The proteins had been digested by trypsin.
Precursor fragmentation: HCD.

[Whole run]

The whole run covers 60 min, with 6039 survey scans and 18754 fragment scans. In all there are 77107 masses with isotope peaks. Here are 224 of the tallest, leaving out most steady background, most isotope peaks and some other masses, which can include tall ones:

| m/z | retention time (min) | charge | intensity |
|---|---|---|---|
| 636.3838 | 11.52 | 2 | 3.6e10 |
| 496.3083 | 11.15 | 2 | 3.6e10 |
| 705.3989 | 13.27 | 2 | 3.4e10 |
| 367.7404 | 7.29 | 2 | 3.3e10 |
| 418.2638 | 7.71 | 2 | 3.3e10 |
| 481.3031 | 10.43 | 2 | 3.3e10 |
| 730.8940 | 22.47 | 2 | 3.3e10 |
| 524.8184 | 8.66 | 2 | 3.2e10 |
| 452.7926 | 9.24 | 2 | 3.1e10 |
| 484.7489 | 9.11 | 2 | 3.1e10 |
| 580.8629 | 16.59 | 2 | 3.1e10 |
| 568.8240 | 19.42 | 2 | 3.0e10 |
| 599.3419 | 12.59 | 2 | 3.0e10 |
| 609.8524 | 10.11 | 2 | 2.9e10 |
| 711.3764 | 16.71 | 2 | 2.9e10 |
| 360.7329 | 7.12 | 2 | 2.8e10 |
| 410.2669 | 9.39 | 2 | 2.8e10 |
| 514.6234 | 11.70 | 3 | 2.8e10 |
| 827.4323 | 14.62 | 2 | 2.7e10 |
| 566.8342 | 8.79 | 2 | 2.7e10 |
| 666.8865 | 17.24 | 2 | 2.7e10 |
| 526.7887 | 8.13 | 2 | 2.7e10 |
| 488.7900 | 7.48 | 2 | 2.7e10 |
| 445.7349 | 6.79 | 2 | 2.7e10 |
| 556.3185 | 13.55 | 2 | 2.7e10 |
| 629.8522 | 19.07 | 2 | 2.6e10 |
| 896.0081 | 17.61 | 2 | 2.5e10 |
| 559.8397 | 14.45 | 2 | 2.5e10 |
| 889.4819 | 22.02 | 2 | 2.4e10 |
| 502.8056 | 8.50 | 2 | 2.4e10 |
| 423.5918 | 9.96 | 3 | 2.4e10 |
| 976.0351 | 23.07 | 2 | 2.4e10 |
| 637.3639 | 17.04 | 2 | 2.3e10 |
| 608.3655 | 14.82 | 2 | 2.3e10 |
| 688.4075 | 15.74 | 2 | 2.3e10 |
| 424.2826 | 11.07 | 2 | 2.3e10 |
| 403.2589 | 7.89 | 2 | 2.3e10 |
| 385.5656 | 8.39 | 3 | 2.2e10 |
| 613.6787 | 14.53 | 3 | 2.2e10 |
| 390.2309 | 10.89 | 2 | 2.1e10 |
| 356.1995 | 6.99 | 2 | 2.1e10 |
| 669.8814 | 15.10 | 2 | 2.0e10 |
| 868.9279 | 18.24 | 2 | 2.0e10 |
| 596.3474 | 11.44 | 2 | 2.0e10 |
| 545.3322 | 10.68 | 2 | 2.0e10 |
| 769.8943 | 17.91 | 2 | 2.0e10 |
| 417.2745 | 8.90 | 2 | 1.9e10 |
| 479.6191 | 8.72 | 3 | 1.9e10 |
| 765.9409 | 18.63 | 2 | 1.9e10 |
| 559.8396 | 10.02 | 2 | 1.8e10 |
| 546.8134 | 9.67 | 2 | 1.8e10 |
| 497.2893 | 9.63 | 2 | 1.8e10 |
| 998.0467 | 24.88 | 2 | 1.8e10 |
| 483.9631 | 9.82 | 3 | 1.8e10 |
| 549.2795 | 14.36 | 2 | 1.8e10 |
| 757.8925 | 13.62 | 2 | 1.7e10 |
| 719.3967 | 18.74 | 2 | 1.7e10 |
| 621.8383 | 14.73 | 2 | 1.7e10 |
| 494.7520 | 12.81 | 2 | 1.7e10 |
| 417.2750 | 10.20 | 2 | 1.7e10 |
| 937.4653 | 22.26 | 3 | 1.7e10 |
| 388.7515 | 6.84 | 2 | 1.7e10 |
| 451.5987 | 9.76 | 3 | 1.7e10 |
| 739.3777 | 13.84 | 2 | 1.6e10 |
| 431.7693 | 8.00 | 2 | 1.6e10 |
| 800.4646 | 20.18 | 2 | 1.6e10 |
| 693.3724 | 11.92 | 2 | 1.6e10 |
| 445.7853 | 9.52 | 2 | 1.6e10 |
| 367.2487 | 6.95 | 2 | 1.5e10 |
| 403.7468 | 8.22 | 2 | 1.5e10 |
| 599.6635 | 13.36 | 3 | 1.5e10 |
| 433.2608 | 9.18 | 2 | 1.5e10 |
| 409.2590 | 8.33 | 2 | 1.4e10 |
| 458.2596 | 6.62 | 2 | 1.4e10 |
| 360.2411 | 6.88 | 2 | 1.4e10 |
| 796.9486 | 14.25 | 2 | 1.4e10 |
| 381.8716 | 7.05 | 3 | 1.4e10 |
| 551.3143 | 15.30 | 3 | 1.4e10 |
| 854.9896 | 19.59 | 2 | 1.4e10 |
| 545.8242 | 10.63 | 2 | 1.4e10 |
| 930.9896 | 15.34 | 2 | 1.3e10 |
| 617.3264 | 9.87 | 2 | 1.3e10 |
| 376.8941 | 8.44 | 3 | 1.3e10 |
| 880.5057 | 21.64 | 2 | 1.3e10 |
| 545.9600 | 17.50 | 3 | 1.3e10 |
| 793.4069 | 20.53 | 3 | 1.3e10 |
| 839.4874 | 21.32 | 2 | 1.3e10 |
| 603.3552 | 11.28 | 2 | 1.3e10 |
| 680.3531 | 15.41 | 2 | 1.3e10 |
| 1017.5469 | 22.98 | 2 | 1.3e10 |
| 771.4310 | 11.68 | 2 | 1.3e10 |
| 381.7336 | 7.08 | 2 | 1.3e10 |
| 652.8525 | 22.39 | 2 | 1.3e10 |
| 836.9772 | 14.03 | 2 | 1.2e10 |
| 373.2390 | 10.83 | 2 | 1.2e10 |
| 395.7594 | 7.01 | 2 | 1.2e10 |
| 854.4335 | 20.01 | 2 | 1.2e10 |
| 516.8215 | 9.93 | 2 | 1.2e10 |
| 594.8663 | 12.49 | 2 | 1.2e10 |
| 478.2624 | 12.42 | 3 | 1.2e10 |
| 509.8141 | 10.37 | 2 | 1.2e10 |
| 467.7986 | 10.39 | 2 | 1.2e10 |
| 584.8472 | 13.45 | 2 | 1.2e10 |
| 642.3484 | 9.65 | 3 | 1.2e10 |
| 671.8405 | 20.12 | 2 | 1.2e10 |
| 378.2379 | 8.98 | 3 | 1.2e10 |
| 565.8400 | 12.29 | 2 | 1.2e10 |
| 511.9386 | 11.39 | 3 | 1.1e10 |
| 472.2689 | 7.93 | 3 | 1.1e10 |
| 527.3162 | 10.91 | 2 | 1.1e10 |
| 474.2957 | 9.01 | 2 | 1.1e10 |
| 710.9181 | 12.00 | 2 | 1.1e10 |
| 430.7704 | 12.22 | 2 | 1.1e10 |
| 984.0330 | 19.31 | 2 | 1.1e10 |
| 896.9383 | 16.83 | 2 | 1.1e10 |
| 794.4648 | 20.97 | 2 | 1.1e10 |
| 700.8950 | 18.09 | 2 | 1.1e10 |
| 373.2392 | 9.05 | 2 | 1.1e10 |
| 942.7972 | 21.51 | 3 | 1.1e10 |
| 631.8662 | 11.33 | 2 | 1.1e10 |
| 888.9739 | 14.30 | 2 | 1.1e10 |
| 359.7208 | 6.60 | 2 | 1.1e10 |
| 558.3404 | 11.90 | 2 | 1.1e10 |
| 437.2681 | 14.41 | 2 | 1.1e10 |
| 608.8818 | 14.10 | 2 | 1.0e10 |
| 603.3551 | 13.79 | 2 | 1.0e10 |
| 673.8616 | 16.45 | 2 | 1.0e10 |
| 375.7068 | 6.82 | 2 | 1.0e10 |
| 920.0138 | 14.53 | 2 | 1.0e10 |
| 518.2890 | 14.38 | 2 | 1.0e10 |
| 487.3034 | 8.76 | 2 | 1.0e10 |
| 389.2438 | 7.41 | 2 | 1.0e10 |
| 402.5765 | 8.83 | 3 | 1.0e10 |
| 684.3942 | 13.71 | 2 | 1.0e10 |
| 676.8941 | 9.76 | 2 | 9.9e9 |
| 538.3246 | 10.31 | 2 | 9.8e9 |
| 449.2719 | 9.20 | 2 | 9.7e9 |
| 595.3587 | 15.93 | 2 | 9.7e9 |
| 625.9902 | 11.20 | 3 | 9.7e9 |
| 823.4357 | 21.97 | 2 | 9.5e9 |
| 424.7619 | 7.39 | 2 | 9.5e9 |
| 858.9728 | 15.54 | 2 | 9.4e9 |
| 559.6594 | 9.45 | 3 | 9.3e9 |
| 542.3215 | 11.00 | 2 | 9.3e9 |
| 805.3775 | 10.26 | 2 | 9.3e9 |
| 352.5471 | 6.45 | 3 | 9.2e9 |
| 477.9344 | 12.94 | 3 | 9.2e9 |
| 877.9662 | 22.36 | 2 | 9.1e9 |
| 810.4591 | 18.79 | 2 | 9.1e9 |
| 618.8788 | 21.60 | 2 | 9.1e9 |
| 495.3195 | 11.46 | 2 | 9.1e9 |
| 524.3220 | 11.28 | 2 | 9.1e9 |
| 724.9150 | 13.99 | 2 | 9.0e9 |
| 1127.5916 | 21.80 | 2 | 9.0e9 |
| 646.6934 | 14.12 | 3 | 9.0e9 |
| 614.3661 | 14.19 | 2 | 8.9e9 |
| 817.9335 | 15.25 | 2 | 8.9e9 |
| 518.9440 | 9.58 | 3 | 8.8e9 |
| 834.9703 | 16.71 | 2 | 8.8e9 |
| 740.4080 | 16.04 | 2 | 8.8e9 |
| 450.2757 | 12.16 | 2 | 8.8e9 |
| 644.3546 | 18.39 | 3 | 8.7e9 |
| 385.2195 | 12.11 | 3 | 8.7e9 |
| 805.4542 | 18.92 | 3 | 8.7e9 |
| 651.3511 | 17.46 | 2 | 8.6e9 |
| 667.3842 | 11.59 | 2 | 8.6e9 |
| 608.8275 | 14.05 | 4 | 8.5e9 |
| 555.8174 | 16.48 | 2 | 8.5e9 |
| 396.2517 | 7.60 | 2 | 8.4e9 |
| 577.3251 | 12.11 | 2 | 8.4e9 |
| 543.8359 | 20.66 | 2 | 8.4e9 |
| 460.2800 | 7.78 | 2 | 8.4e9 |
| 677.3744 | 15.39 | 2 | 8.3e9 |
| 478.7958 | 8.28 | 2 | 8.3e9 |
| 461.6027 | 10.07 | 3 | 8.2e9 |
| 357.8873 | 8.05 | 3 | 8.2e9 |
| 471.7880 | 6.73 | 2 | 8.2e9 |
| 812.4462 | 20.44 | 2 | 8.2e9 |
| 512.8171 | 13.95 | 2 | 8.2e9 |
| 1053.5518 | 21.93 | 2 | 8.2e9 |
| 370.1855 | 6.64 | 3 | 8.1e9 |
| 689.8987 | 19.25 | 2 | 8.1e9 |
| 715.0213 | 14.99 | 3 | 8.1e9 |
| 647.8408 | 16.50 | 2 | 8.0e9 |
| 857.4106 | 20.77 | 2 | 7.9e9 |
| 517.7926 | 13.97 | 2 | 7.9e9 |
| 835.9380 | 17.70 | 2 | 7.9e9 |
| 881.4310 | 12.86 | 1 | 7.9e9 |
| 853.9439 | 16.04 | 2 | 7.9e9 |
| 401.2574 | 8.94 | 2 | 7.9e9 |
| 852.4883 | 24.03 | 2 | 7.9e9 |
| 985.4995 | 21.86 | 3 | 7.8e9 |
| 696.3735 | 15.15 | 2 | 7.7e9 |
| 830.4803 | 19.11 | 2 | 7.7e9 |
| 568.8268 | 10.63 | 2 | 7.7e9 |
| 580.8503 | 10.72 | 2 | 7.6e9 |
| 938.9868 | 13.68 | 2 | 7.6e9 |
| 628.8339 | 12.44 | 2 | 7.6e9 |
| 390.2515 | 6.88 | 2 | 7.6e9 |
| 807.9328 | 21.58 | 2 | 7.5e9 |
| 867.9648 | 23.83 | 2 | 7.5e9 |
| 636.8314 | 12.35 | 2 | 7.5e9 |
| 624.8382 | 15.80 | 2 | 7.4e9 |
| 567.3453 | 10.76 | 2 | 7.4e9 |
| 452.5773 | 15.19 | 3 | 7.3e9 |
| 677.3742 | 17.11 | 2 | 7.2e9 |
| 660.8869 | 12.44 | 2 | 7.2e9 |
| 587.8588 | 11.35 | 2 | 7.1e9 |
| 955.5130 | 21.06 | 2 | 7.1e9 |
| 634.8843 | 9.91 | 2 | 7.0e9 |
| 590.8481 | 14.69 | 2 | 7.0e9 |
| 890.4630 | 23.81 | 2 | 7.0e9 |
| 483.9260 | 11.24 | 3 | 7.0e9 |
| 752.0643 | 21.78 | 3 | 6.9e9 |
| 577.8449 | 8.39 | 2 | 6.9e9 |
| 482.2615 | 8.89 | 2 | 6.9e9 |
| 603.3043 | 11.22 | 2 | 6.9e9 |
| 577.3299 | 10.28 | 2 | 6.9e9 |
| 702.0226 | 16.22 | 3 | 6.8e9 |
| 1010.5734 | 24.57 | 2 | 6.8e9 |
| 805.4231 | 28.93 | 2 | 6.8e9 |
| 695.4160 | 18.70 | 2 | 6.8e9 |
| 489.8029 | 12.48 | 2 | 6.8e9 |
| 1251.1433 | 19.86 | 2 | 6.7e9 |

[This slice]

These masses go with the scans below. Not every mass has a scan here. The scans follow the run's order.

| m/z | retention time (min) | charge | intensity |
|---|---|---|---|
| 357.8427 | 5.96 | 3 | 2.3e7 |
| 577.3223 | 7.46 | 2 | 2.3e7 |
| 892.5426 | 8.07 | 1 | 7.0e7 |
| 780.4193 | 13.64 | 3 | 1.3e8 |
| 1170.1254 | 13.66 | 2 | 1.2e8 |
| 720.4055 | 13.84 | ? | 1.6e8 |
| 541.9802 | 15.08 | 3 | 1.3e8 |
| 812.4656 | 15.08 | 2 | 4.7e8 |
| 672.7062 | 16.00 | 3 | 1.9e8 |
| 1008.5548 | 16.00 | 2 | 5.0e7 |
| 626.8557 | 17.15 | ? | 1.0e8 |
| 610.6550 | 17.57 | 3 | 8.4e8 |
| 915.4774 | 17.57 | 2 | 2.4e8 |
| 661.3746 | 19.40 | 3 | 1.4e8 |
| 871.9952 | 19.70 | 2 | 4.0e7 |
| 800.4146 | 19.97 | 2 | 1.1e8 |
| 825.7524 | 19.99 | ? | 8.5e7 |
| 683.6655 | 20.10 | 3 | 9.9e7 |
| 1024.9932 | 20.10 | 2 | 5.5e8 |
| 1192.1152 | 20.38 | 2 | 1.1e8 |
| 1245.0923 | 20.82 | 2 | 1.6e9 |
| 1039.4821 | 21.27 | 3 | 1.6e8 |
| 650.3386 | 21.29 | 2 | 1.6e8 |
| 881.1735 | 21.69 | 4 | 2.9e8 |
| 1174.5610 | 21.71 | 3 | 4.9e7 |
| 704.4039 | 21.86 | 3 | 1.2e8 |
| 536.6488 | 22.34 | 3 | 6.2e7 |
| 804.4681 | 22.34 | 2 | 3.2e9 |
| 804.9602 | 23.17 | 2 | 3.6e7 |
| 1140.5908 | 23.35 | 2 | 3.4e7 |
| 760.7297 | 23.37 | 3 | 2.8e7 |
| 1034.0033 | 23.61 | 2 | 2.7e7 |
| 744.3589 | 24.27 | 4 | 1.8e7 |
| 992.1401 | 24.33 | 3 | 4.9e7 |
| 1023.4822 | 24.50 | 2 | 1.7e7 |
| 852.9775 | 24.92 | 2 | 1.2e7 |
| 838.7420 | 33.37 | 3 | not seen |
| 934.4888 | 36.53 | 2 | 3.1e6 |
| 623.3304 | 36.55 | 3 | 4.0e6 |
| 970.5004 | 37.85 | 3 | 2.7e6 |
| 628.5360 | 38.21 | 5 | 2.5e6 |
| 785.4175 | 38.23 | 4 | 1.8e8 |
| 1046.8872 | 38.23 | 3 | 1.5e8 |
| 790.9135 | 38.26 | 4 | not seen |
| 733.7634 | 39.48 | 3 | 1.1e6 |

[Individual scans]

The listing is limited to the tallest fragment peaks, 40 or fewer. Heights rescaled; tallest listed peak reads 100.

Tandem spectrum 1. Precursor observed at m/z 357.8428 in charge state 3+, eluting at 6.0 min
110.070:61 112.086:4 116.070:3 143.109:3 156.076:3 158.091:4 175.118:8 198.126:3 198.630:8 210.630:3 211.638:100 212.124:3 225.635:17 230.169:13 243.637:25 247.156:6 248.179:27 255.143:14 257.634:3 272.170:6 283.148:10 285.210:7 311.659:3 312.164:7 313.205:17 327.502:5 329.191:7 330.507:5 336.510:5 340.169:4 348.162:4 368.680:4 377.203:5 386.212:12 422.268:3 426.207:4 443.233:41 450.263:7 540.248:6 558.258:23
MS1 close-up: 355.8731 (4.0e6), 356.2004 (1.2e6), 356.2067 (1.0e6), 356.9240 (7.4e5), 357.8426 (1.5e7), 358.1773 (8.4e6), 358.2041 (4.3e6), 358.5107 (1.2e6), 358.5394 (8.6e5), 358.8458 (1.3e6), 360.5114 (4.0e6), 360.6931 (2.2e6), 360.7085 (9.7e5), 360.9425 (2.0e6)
Annotated peaks: imm H 110.07, y5 443.23, y6 558.26, y2-NH3 255.14, whole tag 230.17, y4 386.21, y1 175.12, y3 329.19, b2-CH4SO 450.26, y3-NH3 312.16, y6-H2O 540.25, y2 272.17, b1 377.20, p-CH4SO^3 336.51, y5-NH3 426.21, y7^2 348.16, y1-NH3 158.09, imm R-NH3 112.09, b2^2 257.63
Top candidate: (+229.16)-M(+15.99)HDGGGPR
How sure: 99%

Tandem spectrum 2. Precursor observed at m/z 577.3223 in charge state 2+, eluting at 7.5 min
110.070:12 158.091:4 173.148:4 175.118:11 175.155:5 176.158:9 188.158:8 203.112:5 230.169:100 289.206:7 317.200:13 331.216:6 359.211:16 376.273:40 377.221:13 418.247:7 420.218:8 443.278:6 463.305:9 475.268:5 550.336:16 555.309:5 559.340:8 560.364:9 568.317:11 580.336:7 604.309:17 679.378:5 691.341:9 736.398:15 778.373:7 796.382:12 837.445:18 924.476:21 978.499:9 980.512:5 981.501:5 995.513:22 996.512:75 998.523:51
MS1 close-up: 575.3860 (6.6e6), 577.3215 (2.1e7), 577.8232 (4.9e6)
Annotated peaks: whole tag 230.17, y1 376.27, y6 837.45, b4 604.31, y3 550.34, y5 736.40, b1 317.20, p-H2O^2 568.32, b5 691.34, y2 463.31, b6 778.37, a1 289.21, b2 418.25, y4 679.38, b3 475.27
Top candidate: (+229.16)-STGESSK(+229.16)
How sure: 99%

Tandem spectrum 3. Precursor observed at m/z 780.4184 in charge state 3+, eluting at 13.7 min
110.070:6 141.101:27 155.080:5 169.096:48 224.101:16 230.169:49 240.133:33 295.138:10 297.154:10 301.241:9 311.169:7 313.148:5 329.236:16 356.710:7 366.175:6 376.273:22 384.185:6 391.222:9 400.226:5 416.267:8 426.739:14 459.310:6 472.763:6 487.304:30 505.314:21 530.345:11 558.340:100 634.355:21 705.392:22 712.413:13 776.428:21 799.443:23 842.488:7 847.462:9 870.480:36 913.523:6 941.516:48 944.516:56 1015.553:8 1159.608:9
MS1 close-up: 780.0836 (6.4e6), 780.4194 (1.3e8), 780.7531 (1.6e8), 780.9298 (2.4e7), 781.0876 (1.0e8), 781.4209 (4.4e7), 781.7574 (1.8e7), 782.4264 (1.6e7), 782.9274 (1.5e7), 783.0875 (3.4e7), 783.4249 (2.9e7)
Annotated peaks: b4 558.34, y7 944.52, whole tag 230.17, b9 941.52, AP internal 169.10, b8 870.48, AAP internal 240.13, b3 487.30, AP-CO internal 141.10, b7 799.44, y4 705.39, y1 376.27, y2 505.31, y3 634.36, y5 776.43, b1 329.24, b6 712.41, a4 530.35, AAPG internal 297.15, a1 301.24, y6 847.46, y10 1159.61, b2 416.27, y8 1015.55, a8 842.49, AAPA internal 311.17, PGSAA internal 384.19, a9 913.52, y7^2 472.76, a3 459.31, PG internal 155.08, APGS internal 313.15
Top candidate: (+229.16)-VSAAPGSAAPAAGSAPAAAEEK(+229.16)
How sure: 99%

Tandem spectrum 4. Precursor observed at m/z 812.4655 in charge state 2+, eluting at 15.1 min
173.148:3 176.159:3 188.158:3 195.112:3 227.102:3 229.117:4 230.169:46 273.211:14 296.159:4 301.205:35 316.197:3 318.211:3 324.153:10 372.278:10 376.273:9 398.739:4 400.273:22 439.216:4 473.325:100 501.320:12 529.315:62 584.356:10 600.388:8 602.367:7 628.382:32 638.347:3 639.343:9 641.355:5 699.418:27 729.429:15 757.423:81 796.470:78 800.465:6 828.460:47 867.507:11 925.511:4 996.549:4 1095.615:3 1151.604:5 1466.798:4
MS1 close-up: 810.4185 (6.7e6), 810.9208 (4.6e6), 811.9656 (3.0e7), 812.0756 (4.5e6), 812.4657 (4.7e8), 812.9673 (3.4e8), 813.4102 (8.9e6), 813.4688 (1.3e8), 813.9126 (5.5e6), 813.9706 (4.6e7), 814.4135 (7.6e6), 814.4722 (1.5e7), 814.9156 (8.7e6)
Annotated peaks: y2 473.33, b5 757.42, y5 796.47, b3 529.32, b6 828.46, whole tag 230.17, b1 301.21, b4 628.38, y4 699.42, b2 400.27, a5 729.43, a1 273.21, a3 501.32, y6 867.51, PPE internal 324.15, a2 372.28, y3-H2O 584.36, y1 376.27, a4 600.39, y3 602.37, a6 800.47, b9 1151.60, y7 996.55, VE internal 229.12, y5^2 398.74, b7 925.51, PP internal 195.11, PE internal 227.10, y8 1095.62
Top candidate: (+229.16)-AVEVEAPPEPK(+229.16)
How sure: 99%

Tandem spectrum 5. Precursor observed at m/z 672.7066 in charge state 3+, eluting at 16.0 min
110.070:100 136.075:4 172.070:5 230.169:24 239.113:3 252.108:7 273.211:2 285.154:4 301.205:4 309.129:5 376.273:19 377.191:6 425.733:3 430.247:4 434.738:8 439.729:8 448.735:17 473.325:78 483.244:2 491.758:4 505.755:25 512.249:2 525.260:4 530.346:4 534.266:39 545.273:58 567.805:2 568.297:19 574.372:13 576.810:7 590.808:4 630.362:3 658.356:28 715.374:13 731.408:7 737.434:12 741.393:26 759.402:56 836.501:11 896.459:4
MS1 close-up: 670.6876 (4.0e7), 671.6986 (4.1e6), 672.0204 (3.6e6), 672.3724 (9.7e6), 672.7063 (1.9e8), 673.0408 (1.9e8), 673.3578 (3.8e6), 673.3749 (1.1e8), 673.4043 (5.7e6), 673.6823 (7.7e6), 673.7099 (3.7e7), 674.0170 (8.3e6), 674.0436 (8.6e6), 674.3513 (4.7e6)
Annotated peaks: imm H 110.07, y2 473.33, b3 545.27, b5 759.40, b8^2 534.27, b4 658.36, b5-H2O 741.39, b7^2 505.76, whole tag 230.17, y1 376.27, b6^2 448.74, y3 574.37, y4 737.43, y5 836.50, b6-H2O^2 439.73, HN internal 252.11, a5 731.41, NG internal 172.07, HNG internal 309.13, imm Y 136.08, b8-H2O^2 525.26, b6 896.46, NGI internal 285.15, b1 301.21, b9^2 590.81, b2 430.25, TH internal 239.11, a4 630.36, a1 273.21
Top candidate: (+229.16)-AEDITHNGIVYTPK(+229.16)
How sure: 99%

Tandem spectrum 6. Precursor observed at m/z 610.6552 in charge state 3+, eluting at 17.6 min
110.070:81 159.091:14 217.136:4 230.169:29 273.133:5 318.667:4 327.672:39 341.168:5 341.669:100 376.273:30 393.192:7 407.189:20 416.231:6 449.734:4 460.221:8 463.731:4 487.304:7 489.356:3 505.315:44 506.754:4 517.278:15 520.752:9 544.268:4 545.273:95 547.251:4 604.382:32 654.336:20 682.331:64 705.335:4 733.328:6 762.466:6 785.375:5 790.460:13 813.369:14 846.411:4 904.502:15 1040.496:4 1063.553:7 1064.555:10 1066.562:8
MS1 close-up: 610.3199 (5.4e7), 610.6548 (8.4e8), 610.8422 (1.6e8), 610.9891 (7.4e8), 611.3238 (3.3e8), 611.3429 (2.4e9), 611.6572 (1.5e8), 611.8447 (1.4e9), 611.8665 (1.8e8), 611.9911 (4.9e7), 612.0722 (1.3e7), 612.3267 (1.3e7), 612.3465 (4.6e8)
Annotated peaks: b4^2 341.67, b3 545.27, imm H 110.07, b4 682.33, y2 505.32, y3 604.38, y1 376.27, whole tag 230.17, a4 654.34, b5^2 407.19, y5 904.50, a3 517.28, imm W 159.09, b5 813.37, y4 790.46, b7^2 520.75, y2-H2O 487.30, b2 416.23, a5 785.38, b7 1040.50, b6^2 463.73
Top candidate: (+229.16)-EGEHMINWVEK(+229.16)
How sure: 99%

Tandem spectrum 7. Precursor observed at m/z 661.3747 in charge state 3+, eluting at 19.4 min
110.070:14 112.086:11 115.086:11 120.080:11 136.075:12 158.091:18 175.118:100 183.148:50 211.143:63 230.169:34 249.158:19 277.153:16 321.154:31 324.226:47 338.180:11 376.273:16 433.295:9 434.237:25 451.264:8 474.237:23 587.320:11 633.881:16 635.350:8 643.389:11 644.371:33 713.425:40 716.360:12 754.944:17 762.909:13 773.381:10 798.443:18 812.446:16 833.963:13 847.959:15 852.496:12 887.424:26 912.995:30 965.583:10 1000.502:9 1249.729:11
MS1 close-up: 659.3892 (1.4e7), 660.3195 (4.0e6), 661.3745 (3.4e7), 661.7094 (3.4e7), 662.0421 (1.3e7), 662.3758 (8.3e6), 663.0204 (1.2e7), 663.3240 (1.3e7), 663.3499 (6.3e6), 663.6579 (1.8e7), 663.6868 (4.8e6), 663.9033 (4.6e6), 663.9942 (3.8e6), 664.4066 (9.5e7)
Annotated peaks: y1 175.12, y7 713.43, whole tag 230.17, b6 887.42, b2 474.24, y1-NH3 158.09, y14^2 754.94, b13^2 812.45, y12^2 633.88, b14^2 847.96, b12^2 762.91, y8-NH3 852.50, b4 716.36, imm R-NH3 112.09, y12-NH3 1249.73, b3 587.32, b5 773.38, y9-NH3 965.58, b7 1000.50, b9^2 635.35
Top candidate: (+229.16)-EDIEGNLLRPTGVALR
How sure: 99%

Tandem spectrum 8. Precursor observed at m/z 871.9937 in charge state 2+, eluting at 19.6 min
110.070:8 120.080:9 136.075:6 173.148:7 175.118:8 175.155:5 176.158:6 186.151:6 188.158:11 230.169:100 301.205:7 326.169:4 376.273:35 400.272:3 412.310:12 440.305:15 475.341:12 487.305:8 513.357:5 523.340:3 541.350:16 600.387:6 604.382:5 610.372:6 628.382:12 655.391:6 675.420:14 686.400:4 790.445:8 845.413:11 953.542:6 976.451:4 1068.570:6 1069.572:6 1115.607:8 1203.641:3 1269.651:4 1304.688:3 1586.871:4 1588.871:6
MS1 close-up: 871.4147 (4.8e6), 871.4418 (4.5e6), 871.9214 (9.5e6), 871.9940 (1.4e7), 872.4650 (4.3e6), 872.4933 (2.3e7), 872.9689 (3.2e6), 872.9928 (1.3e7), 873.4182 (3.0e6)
Annotated peaks: whole tag 230.17, y1 376.27, b3 541.35, b2 440.31, y4 675.42, y2 475.34, a2 412.31, b4 628.38, y5 790.45, y8 1115.61, b7 953.54, b8 iso1 1069.57, b8 1068.57, a4 600.39, b4-H2O 610.37, a3 513.36, y3 604.38, PLD internal 326.17, b3-H2O 523.34
Top candidate: (+229.16)-PLTSPLDDAEVK(+229.16)
How sure: 99%

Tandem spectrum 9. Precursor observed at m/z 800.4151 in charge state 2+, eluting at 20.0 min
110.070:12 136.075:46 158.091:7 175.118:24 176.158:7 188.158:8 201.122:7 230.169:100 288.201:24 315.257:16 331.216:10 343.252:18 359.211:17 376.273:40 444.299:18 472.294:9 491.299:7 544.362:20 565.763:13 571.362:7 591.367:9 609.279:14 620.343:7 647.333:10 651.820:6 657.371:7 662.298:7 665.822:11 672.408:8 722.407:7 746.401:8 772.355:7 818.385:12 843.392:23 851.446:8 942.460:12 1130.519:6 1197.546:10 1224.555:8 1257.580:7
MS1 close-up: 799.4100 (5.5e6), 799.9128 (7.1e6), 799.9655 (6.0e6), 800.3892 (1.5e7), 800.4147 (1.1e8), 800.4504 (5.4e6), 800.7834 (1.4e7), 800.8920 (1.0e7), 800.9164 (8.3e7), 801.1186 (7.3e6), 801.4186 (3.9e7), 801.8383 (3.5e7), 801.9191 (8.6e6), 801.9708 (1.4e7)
Annotated peaks: whole tag 230.17, y1 376.27, b1 343.25, b2 444.30, a1 315.26, b3 591.37, b8 1224.56, b5 851.45, b4 722.41, y8 1257.58, y3 620.34, y2 491.30
Top candidate: (+229.16)-LTFMEEEDK(+229.16)
How sure: 99%

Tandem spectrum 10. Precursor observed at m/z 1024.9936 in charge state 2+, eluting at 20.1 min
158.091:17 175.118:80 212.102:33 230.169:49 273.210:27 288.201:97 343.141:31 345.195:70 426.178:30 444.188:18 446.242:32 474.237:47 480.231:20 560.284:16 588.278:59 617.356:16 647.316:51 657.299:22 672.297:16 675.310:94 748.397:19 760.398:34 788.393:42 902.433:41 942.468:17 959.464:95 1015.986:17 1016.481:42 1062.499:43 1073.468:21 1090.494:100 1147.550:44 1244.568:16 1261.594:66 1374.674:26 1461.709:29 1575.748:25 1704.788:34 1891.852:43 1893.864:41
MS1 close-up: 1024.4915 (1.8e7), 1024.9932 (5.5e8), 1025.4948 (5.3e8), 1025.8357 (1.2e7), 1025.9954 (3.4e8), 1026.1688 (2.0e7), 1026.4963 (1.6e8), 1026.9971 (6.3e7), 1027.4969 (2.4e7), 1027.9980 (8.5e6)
Annotated peaks: b8 1090.49, y2 288.20, b7 959.46, b4 675.31, y1 175.12, b1 345.20, y11 1261.59, b3 588.28, a4 647.32, whole tag 230.17, b2 474.24, y10 1147.55, a8 1062.50, b5 788.39, p-NH3^2 1016.48, b6 902.43, y15 1704.79, a5 760.40, PN internal 212.10, a2 446.24, MPN internal 343.14, y13 1461.71, y12 1374.67, y14 1575.75, b4-H2O 657.30, b8-NH3 1073.47, y6 748.40, PNMT internal 444.19, y8-NH3 942.47, p-H2O^2 1015.99, y1-NH3 158.09, a3 560.28, y11-NH3 1244.57, PNMTVE internal 672.30, y5 617.36
Top candidate: (+229.16)-DENSINGMPNMTVELR
How sure: 99%

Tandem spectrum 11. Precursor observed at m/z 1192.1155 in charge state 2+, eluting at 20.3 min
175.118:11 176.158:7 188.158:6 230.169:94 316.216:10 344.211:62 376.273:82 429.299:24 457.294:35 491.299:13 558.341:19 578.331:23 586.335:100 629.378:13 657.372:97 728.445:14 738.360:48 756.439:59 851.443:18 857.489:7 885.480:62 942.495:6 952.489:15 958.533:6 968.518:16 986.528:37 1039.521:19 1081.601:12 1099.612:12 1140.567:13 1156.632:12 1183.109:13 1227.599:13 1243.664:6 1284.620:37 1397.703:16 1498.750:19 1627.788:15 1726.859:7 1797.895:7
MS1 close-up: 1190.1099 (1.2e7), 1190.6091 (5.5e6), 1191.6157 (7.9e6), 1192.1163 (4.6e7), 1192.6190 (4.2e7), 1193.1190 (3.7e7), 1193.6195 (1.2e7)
Annotated peaks: b3 586.34, b4 657.37, whole tag 230.17, y1 376.27, b1 344.21, b6 885.48, b5 756.44, y4 738.36, b7 986.53, y10 1284.62, b2 457.29, a2 429.30, y3 578.33, y12 1498.75, a3 558.34, y7 1039.52, y5 851.44, b7-H2O 968.52, y11 1397.70, y13 1627.79, y6 952.49, a5 728.45, a4 629.38, y2 491.30, y9 1227.60, p-H2O^2 1183.11, y8 1140.57, b9 1156.63, b8-H2O 1081.60, b8 1099.61, a1 316.22, a6 857.49, y15 1797.90, y14 1726.86, b10 1243.66, a7 958.53
Top candidate: (+229.16)-NLEAVETLGSTSTIC(+57.02)SDK(+229.16)
How sure: 99%

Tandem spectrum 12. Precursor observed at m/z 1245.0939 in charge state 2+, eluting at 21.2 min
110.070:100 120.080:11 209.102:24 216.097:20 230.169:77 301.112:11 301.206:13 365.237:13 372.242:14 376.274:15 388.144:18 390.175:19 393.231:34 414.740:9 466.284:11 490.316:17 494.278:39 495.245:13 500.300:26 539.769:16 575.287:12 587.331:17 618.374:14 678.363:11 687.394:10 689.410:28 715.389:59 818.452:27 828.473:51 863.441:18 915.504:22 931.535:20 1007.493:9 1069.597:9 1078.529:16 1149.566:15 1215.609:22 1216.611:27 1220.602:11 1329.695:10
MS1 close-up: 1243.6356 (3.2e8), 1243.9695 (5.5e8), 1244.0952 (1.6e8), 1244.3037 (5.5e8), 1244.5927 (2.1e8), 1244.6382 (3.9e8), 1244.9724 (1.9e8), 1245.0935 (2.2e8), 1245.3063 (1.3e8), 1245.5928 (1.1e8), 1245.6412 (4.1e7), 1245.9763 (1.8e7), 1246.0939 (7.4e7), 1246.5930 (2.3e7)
Annotated peaks: -
Top candidate: unknown

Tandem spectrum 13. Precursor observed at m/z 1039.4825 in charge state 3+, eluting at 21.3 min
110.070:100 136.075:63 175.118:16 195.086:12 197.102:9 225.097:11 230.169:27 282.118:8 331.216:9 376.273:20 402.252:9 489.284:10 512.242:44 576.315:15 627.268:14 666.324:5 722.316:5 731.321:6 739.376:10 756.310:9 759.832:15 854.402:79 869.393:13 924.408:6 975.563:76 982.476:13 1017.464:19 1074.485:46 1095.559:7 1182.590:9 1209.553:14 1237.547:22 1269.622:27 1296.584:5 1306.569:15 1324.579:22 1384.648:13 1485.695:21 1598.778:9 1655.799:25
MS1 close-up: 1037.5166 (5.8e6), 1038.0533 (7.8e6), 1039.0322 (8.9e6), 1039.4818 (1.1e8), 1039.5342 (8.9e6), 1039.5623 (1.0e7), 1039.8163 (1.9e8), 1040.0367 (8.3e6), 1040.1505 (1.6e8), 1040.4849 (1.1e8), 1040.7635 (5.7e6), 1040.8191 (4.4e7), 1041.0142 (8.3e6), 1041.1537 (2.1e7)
Annotated peaks: imm H 110.07, b6 854.40, imm Y 136.08, b8 1074.49, y4 512.24, y11 1269.62, whole tag 230.17, y15 1655.80, b10 1324.58, b9 1237.55, y13 1485.70, b7 1017.46, y1 175.12, b4 576.32, b12^2 759.83, b10-H2O 1306.57, a9 1209.55, y5 627.27, y8 982.48, y7 869.39, y12 1384.65, HG internal 195.09, SH internal 225.10, b3 489.28, b5 739.38, y10 1182.59, y6 756.31, y14 1598.78, b1 331.22, SH-CO internal 197.10, b2 402.25, SHG internal 282.12, y9 1095.56, b15^2 924.41, b11^2 731.32, b11-H2O^2 722.32, a10 1296.58
Top candidate: (+229.16)-TASSYDYGYSHGLTDSSLLLEDYSSR
How sure: 99%

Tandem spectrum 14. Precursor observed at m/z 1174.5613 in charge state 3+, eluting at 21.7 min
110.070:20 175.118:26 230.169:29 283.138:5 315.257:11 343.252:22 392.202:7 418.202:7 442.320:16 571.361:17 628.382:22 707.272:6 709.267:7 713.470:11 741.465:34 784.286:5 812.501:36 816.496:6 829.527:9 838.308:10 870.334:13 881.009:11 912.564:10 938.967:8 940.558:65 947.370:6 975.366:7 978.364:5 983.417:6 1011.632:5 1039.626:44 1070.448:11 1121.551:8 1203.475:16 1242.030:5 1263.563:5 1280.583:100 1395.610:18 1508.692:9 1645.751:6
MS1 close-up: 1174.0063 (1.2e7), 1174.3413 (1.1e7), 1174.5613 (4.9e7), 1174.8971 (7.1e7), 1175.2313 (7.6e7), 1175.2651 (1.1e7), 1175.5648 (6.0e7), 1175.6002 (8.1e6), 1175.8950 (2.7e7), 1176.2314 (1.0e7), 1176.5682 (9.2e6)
Annotated peaks: y10 1280.58, b7 940.56, b8 1039.63, b6 812.50, b5 741.47, whole tag 230.17, y1 175.12, b1 343.25, b4 628.38, imm H 110.07, y11 1395.61, b3 571.36, b2 442.32, y6 870.33, a1 315.26, y8 1070.45, a5 713.47, a7 912.56, y12 1508.69, b18^2 1121.55, b15^2 938.97, PQGHC(+57.02)E internal 709.27, y3 418.20, y5 707.27, y7 983.42, y13 1645.75, y10-NH3 1263.56, a8 1011.63, y20^2 1242.03, PQG internal 283.14
Top candidate: (+229.16)-LVEGLAQVPQGHC(+57.02)EEHLDPLSIYC(+57.02)EQDR
How sure: 99%

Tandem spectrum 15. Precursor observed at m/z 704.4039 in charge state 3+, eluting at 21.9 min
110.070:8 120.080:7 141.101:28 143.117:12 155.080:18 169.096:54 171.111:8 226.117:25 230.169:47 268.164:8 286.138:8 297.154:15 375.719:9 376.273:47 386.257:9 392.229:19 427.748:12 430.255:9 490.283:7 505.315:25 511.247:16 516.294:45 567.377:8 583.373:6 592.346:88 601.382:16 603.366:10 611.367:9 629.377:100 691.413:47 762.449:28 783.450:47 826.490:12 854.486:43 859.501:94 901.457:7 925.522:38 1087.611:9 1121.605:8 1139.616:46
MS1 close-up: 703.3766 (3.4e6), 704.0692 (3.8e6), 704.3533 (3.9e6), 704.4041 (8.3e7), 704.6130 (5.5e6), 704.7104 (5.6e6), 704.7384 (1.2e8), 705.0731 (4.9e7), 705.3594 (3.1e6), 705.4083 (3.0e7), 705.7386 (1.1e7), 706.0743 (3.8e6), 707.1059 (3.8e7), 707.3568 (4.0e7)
Annotated peaks: -
Top candidate: no confident match

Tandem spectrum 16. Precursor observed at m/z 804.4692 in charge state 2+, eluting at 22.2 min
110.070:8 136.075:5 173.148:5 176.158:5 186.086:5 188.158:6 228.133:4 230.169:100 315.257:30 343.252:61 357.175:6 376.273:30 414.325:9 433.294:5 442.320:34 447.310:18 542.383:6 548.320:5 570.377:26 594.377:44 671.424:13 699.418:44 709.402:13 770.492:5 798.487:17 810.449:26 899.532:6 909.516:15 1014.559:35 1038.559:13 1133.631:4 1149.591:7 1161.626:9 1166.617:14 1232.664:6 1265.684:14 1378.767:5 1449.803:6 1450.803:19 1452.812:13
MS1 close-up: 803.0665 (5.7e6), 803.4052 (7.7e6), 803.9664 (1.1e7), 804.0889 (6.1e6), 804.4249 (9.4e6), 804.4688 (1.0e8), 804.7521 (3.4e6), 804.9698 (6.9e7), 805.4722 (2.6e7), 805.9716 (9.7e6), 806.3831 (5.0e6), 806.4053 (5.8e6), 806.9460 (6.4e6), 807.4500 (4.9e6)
Annotated peaks: whole tag 230.17, b1 343.25, b4 699.42, y3 594.38, b7 1014.56, b2 442.32, a1 315.26, y1 376.27, y5 810.45, b3 570.38, y2 447.31, b5 798.49, y6 909.52, y9 1265.68, y8 1166.62, y7 1038.56, a4 671.42, y4 709.40, b8 1161.63, a2 414.33, y8-NH3 1149.59, b6 899.53, a3 542.38, VQE internal 357.18, b9 1232.66, a5 770.49, VQ internal 228.13, a8 1133.63
Top candidate: (+229.16)-LVQEVTDFAK(+229.16)
How sure: 99%

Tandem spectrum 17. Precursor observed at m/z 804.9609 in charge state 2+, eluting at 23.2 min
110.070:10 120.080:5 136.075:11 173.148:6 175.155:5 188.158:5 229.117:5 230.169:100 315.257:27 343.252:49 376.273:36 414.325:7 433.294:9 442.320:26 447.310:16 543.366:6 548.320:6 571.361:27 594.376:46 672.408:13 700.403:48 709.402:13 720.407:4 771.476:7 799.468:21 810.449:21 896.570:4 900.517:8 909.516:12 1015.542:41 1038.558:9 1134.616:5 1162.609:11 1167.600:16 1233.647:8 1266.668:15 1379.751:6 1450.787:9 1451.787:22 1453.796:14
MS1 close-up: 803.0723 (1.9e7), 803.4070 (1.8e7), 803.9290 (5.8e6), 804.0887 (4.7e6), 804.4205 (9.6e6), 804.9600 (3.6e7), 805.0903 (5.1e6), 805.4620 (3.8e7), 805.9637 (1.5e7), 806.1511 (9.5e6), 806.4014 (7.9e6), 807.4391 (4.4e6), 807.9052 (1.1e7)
Against scan 16, this peptide measures about 0.98 Da heavier. Recurring here: that scan's b2, y1, y2, y3, y4, y5, y6 and y7. Shifted by that mass: scan 16's b3 to 571.36, b4 to 700.40, b5 to 799.47, b6 to 900.52, b7 to 1015.54.
Annotated peaks: whole tag 230.17, b1 343.25, b4 700.40, y3 594.38, b7 1015.54, y1 376.27, a1 315.26, b3 571.36, b2 442.32, y5 810.45, b5 799.47, y8 1167.60, y2 447.31, y9 1266.67, a4 672.41, y4 709.40, y6 909.52, b8 1162.61, y7 1038.56, b9 1233.65, b6 900.52, a2 414.33, a5 771.48, a3 543.37, imm F 120.08, a8 1134.62, VQ(+0.98) internal 229.12
Top candidate: (+229.16)-LVQ(+0.98)EVTDFAK(+229.16)
How sure: 99%

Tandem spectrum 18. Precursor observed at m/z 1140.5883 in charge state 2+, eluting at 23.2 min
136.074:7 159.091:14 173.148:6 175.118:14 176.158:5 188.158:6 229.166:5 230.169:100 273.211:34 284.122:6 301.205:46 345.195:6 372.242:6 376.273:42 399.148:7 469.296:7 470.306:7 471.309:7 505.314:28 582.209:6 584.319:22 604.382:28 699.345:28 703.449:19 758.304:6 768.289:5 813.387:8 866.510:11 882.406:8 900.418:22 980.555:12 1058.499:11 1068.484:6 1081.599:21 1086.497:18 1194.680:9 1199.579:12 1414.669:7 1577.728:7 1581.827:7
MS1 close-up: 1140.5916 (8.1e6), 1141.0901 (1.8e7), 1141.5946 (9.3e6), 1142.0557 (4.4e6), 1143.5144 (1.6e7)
Annotated peaks: whole tag 230.17, b1 301.21, y1 376.27, a1 273.21, y2 505.31, b5 699.35, y3 604.38, b8 900.42, b4 584.32, y7 1081.60, y4 703.45, b9 1086.50, imm W 159.09, b10 1199.58, y6 980.56, y5 866.51, a9 1058.50, y8 1194.68, b7 813.39, b8-H2O 882.41, y12 1581.83, PADD internal 399.15, b12 1414.67, b13 1577.73, imm Y 136.07, b3 469.30, b9-H2O 1068.48, PAD internal 284.12
Top candidate: (+229.16)-APADDGGSWITNYVVEK(+229.16)
How sure: 99%

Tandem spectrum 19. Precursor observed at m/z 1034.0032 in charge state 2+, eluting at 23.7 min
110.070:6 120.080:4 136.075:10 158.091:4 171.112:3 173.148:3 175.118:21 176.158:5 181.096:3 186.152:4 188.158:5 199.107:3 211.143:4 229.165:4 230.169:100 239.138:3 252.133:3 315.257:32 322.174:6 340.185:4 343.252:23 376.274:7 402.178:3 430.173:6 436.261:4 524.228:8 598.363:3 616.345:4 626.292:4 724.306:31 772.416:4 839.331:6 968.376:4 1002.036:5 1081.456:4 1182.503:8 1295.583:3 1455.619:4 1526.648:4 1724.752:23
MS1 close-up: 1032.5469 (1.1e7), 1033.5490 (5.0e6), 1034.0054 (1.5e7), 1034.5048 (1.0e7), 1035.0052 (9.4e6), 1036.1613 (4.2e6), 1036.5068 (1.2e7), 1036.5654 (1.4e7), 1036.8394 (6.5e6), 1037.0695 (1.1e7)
Annotated peaks: whole tag 230.17, a1 315.26, y6 724.31, y15 1724.75, b1 343.25, y1 175.12, y4 524.23, y10 1182.50, y7 839.33, PTAC(+57.02) internal 430.17, b5 772.42, y13 1526.65, y9 1081.46, y12 1455.62, y8 968.38, y1-NH3 158.09, y11 1295.58, PT-CO internal 171.11, PT internal 199.11, PT-H2O internal 181.10
Top candidate: (+229.16)-IPTAC(+57.02)ITIEDAEMMSR
How sure: 99%

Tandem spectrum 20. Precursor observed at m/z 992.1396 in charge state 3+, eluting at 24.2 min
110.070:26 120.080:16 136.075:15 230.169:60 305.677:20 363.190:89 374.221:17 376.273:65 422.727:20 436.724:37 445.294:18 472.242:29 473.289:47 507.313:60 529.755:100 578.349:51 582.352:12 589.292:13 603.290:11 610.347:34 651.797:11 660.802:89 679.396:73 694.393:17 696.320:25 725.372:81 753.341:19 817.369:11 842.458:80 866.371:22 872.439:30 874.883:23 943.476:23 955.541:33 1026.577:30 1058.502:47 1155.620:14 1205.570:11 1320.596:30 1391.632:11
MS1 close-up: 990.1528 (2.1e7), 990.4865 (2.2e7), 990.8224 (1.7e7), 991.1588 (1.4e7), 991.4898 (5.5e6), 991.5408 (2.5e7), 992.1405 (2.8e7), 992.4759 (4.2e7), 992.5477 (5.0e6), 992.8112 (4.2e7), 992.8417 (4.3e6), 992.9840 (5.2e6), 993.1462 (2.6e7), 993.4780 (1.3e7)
Annotated peaks: b8^2 529.76, b5^2 363.19, b10^2 660.80, b5 725.37, y5 842.46, y4 679.40, y1 376.27, whole tag 230.17, y2 507.31, y3 578.35, b8 1058.50, b3 473.29, b6^2 436.72, b4 610.35, y6 955.54, y7 1026.58, b6 872.44, b10 1320.60, b7^2 472.24, imm H 110.07, b11^2 696.32, b7 943.48, b14^2 874.88, b14-NH3^2 866.37, b4^2 305.68, b12^2 753.34, a3 445.29, b2 374.22, imm F 120.08, imm Y 136.08, y8 1155.62, a4 582.35, b10-H2O^2 651.80, b13^2 817.37, b9^2 603.29, b11 1391.63, b9 1205.57
Top candidate: (+229.16)-GSVHDFADFDANQDAEALYTAMK(+229.16)
How sure: 99%

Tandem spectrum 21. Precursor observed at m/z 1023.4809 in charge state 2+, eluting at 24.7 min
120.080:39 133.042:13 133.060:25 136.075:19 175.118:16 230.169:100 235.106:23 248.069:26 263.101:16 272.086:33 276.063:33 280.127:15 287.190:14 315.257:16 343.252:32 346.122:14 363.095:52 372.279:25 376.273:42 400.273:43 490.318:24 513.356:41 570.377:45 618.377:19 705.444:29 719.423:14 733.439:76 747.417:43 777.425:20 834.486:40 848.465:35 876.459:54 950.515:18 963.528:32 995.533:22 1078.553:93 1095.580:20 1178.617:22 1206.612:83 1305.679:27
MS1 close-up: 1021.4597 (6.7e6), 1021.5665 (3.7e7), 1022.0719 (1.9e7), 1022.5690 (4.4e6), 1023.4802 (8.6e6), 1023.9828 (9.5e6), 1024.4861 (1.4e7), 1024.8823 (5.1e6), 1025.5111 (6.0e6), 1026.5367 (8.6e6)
Annotated peaks: whole tag 230.17, b8 1078.55, b9 1206.61, b5 733.44, SC(+57.02)D internal 363.10, b4 570.38, b2 400.27, b3 513.36, b6 834.49, imm F 120.08, C(+57.02)D internal 276.06, b7 963.53, a5 705.44, b10 1305.68, SC(+57.02) internal 248.07, a2 372.28, y1 133.06, a9 1178.62, imm Y 136.08, y2-NH3 263.10, y2 280.13, TED internal 346.12, b1 287.19, imm C(cam) 133.04
Top candidate: (+229.16)-GILGYTEDQVVSC(+57.02)DFN
How sure: 99%

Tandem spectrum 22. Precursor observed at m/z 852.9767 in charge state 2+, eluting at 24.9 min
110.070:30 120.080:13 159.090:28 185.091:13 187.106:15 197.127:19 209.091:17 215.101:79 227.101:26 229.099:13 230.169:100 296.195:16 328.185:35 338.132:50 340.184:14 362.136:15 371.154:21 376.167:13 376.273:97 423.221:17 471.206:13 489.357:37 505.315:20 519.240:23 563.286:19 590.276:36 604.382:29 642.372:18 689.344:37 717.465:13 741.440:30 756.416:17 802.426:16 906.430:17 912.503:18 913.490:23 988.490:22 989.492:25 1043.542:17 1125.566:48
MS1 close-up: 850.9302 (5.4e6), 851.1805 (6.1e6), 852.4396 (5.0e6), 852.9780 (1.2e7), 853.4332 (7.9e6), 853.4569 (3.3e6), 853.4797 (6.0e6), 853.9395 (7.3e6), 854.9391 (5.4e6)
Annotated peaks: whole tag 230.17, y1 376.27, b4 689.34, b3 590.28, y3 604.38, b7 iso1 989.49, b2 519.24, b7 988.49, b5 802.43, y4 717.47
Top candidate: (+229.16)-C(+57.02)EAVIADILDK(+229.16)
How sure: 95%

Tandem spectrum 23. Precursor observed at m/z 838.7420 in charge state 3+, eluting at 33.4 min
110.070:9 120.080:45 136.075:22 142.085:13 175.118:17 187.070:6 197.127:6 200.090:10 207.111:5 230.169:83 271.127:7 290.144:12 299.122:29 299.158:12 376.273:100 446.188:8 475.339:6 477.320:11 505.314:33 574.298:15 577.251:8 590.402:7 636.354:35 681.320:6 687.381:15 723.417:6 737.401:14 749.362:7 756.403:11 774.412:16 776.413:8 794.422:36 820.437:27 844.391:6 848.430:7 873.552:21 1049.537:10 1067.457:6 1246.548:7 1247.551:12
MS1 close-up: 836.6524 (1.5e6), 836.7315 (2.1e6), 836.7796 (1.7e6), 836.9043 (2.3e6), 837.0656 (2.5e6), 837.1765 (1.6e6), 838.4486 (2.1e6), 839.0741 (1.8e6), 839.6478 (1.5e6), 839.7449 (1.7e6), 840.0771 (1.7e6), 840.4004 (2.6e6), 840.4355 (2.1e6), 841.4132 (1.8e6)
Annotated peaks: whole tag 230.17, imm F 120.08, y1 175.12, b5 774.41, b4 687.38, b3 574.30, y2 290.14, b5-H2O 756.40, b7 1049.54, y5 577.25, y9 1067.46
Top candidate: (+229.16)-NTEISFQLGVEFDEVTADDR
How sure: 90%

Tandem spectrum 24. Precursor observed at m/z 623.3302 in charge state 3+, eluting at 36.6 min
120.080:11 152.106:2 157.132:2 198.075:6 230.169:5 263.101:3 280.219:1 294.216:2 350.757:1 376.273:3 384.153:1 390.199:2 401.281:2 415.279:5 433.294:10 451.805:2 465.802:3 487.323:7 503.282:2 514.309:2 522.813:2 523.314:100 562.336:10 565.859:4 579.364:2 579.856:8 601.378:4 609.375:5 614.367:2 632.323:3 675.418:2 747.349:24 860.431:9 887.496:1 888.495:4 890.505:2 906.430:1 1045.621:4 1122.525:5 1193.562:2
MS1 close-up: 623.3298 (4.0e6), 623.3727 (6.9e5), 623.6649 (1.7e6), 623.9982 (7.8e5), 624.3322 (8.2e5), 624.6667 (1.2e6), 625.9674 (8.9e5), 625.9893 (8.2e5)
Annotated peaks: b4 747.35, imm F 120.08, y2 433.29, y3 562.34, b5 860.43, whole tag 230.17, b7 1122.53, y1 376.27, b3 632.32, y4 675.42, b2 503.28, b8 1193.56, b1 390.20
Top candidate: (+229.16)-C(+57.02)LEDIFDALEGK(+229.16)
How sure: 99%

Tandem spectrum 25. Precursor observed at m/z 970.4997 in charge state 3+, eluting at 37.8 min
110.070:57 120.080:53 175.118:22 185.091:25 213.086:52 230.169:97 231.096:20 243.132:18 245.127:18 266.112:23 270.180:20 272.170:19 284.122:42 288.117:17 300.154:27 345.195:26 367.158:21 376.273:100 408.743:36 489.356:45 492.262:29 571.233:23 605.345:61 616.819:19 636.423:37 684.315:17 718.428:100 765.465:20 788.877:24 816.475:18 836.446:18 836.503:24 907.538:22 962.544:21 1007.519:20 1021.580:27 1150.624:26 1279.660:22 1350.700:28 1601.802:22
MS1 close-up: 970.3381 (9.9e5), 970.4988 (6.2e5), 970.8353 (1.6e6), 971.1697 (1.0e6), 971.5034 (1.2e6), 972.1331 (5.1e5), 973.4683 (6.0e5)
Annotated peaks: y1 376.27, whole tag 230.17, imm H 110.07, imm F 120.08, b2 213.09, y2 489.36, b3 284.12, y3 636.42, y10 1350.70, EGI internal 300.15, y7 1021.58, y8 1150.62, a2 185.09, y5 836.50, b6 571.23, b3-H2O 266.11, y6 907.54, y9 1279.66, y13 1601.80, b4-H2O 367.16, TE internal 231.10, y4 765.47, y17^2 1007.52, GIV internal 270.18, EI internal 243.13, b7 684.32, TEG internal 288.12
Top candidate: DPATEGIVLIGEIGGHAEENAAEFLK(+229.16)
How sure: 99%

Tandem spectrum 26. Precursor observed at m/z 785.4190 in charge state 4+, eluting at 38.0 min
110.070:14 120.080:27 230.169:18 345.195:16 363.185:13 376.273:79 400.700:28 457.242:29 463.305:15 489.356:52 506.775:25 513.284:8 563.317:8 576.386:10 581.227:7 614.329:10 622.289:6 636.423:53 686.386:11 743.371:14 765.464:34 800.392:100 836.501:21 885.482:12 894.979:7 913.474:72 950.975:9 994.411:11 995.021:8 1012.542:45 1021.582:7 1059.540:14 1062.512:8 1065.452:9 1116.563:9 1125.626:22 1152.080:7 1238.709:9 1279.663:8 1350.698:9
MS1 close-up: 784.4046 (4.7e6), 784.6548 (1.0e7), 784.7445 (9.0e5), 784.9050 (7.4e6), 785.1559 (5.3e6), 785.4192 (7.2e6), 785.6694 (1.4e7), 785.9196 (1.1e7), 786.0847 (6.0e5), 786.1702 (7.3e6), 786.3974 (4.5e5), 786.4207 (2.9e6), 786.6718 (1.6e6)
Against scan 25, this peptide measures about 229.17 Da heavier. Recurring here: that scan's y1, y2, y3, y4, y5, y7, y9 and y10. Shifted by that mass: that scan's b3 to 513.28, b6 to 800.39, b7 to 913.47.
Annotated peaks: b6 800.39, y1 376.27, b7 913.47, y3 636.42, y2 489.36, b8 1012.54, y4 765.46, imm F 120.08, b9 1125.63, y5 836.50, whole tag 230.17, b1 345.20, b19^2 1059.54, imm H 110.07, b5 743.37, a7 885.48, b4 614.33, b20^2 1116.56, y10 1350.70, y16^2 950.98, b10 1238.71, b3 513.28, b18^2 995.02, y9 1279.66, b16^2 894.98, b21^2 1152.08, y7 1021.58
Top candidate: (+229.16)-DPATEGIVLIGEIGGHAEENAAEFLK(+229.16)
How sure: 99%

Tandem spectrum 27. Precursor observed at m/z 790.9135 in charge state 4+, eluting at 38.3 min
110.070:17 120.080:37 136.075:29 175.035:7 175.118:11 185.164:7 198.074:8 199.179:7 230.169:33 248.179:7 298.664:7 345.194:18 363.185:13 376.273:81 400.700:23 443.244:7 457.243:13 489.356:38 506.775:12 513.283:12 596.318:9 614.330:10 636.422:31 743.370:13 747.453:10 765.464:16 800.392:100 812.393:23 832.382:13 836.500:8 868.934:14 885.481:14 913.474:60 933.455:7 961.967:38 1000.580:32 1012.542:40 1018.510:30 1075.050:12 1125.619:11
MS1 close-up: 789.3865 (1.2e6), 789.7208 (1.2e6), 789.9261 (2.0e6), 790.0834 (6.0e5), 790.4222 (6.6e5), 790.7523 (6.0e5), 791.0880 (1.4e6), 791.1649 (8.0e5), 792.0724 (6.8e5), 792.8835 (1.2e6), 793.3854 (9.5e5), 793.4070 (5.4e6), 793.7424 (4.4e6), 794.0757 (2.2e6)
Relative to scan 26, the neutral mass is about 21.98 Da heavier. The peaks in common include scan 26's b7, b8, b9, y1, y2, y3, y4 and y5. Moved by the same mass, divided by the ion's charge: that scan's y16^2 to 961.97.
Annotated peaks: b6 800.39, y1 376.27, b7 913.47, b8 1012.54, y2 489.36, y16^2 961.97, imm F 120.08, whole tag 230.17, y3 636.42, y17^2 1018.51, y13^2 812.39, b1 345.19, imm H 110.07, y4 765.46, a7 885.48, y14^2 868.93, b5 743.37, y18^2 1075.05, b3 513.28, b9 1125.62, y4-H2O 747.45, b4 614.33, b4-H2O 596.32, y5 836.50, y15^2 933.46
Top candidate: (+229.16)-DPATEGIVLIGEIGGHAEENAAEFLK(+229.16) with a sodium ion in place of a proton (+21.982 Da); the site is not settled
How sure: 90%

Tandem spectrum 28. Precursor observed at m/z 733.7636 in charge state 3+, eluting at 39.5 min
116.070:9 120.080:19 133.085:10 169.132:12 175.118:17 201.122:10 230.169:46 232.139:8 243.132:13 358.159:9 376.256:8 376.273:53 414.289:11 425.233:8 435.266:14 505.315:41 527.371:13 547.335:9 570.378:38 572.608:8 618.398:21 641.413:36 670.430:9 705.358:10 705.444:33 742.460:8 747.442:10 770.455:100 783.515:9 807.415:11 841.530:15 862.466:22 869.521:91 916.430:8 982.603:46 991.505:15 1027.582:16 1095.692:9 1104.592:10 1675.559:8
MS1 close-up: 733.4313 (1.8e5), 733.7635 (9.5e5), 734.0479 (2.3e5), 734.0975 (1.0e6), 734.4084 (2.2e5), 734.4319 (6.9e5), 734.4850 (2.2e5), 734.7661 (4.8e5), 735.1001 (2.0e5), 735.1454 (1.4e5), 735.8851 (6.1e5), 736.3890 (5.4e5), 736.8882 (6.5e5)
Annotated peaks: b5 770.46, b6 869.52, y1 376.27, b7 982.60, whole tag 230.17, y2 505.32, b4 641.41, y5 862.47, y3 618.40, y6 991.51, a6 841.53, b3 527.37, LE internal 243.13, b2 414.29, y4 747.44, y7 1104.59, LED internal 358.16, b8 1095.69, a5 742.46
Top candidate: (+229.16)-ALLNEVIILEDELEK(+229.16)
How sure: 99%

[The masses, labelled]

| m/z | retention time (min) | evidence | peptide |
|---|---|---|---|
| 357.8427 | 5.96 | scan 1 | (+229.16)-M(+15.99)HDGGGPR |
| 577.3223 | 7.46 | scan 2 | (+229.16)-STGESSK(+229.16) |
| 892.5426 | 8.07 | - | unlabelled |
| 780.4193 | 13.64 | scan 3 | (+229.16)-VSAAPGSAAPAAGSAPAAAEEK(+229.16) |
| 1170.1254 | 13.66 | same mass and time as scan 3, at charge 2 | (+229.16)-VSAAPGSAAPAAGSAPAAAEEK(+229.16) |
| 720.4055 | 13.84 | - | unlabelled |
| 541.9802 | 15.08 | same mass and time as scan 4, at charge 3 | (+229.16)-AVEVEAPPEPK(+229.16) |
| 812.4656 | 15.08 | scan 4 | (+229.16)-AVEVEAPPEPK(+229.16) |
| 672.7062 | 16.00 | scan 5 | (+229.16)-AEDITHNGIVYTPK(+229.16) |
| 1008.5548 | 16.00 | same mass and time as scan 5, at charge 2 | (+229.16)-AEDITHNGIVYTPK(+229.16) |
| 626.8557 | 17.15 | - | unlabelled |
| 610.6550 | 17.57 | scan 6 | (+229.16)-EGEHMINWVEK(+229.16) |
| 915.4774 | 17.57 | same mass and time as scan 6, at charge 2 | (+229.16)-EGEHMINWVEK(+229.16) |
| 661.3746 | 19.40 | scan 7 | (+229.16)-EDIEGNLLRPTGVALR |
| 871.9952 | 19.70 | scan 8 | (+229.16)-PLTSPLDDAEVK(+229.16) |
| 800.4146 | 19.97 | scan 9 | (+229.16)-LTFMEEEDK(+229.16) |
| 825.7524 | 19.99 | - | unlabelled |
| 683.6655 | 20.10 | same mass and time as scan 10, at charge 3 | (+229.16)-DENSINGMPNMTVELR |
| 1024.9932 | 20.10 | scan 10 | (+229.16)-DENSINGMPNMTVELR |
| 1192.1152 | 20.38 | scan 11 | (+229.16)-NLEAVETLGSTSTIC(+57.02)SDK(+229.16) |
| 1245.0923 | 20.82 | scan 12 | unlabelled |
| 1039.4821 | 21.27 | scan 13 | (+229.16)-TASSYDYGYSHGLTDSSLLLEDYSSR |
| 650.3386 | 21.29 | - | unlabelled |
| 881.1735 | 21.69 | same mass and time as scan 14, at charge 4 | (+229.16)-LVEGLAQVPQGHC(+57.02)EEHLDPLSIYC(+57.02)EQDR |
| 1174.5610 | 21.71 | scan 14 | (+229.16)-LVEGLAQVPQGHC(+57.02)EEHLDPLSIYC(+57.02)EQDR |
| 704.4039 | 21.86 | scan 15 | unlabelled |
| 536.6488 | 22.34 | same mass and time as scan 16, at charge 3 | (+229.16)-LVQEVTDFAK(+229.16) |
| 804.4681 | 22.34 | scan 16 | (+229.16)-LVQEVTDFAK(+229.16) |
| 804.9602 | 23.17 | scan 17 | (+229.16)-LVQ(+0.98)EVTDFAK(+229.16) |
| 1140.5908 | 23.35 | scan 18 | (+229.16)-APADDGGSWITNYVVEK(+229.16) |
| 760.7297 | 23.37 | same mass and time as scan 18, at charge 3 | (+229.16)-APADDGGSWITNYVVEK(+229.16) |
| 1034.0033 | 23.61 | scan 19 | (+229.16)-IPTAC(+57.02)ITIEDAEMMSR |
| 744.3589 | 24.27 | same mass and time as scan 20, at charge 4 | (+229.16)-GSVHDFADFDANQDAEALYTAMK(+229.16) |
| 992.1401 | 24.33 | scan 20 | (+229.16)-GSVHDFADFDANQDAEALYTAMK(+229.16) |
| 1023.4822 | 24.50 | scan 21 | (+229.16)-GILGYTEDQVVSC(+57.02)DFN |
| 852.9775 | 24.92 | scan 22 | (+229.16)-C(+57.02)EAVIADILDK(+229.16) |
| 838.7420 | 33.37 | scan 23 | (+229.16)-NTEISFQLGVEFDEVTADDR |
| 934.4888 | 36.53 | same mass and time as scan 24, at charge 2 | (+229.16)-C(+57.02)LEDIFDALEGK(+229.16) |
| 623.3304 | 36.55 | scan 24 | (+229.16)-C(+57.02)LEDIFDALEGK(+229.16) |
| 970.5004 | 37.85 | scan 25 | DPATEGIVLIGEIGGHAEENAAEFLK(+229.16) |
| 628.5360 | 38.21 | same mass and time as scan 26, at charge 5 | (+229.16)-DPATEGIVLIGEIGGHAEENAAEFLK(+229.16) |
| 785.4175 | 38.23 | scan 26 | (+229.16)-DPATEGIVLIGEIGGHAEENAAEFLK(+229.16) |
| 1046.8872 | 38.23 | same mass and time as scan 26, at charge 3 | (+229.16)-DPATEGIVLIGEIGGHAEENAAEFLK(+229.16) |
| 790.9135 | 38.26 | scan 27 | (+229.16)-DPATEGIVLIGEIGGHAEENAAEFLK(+229.16) with a sodium ion in place of a proton (+21.982 Da); the site is not settled |
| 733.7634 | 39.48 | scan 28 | (+229.16)-ALLNEVIILEDELEK(+229.16) |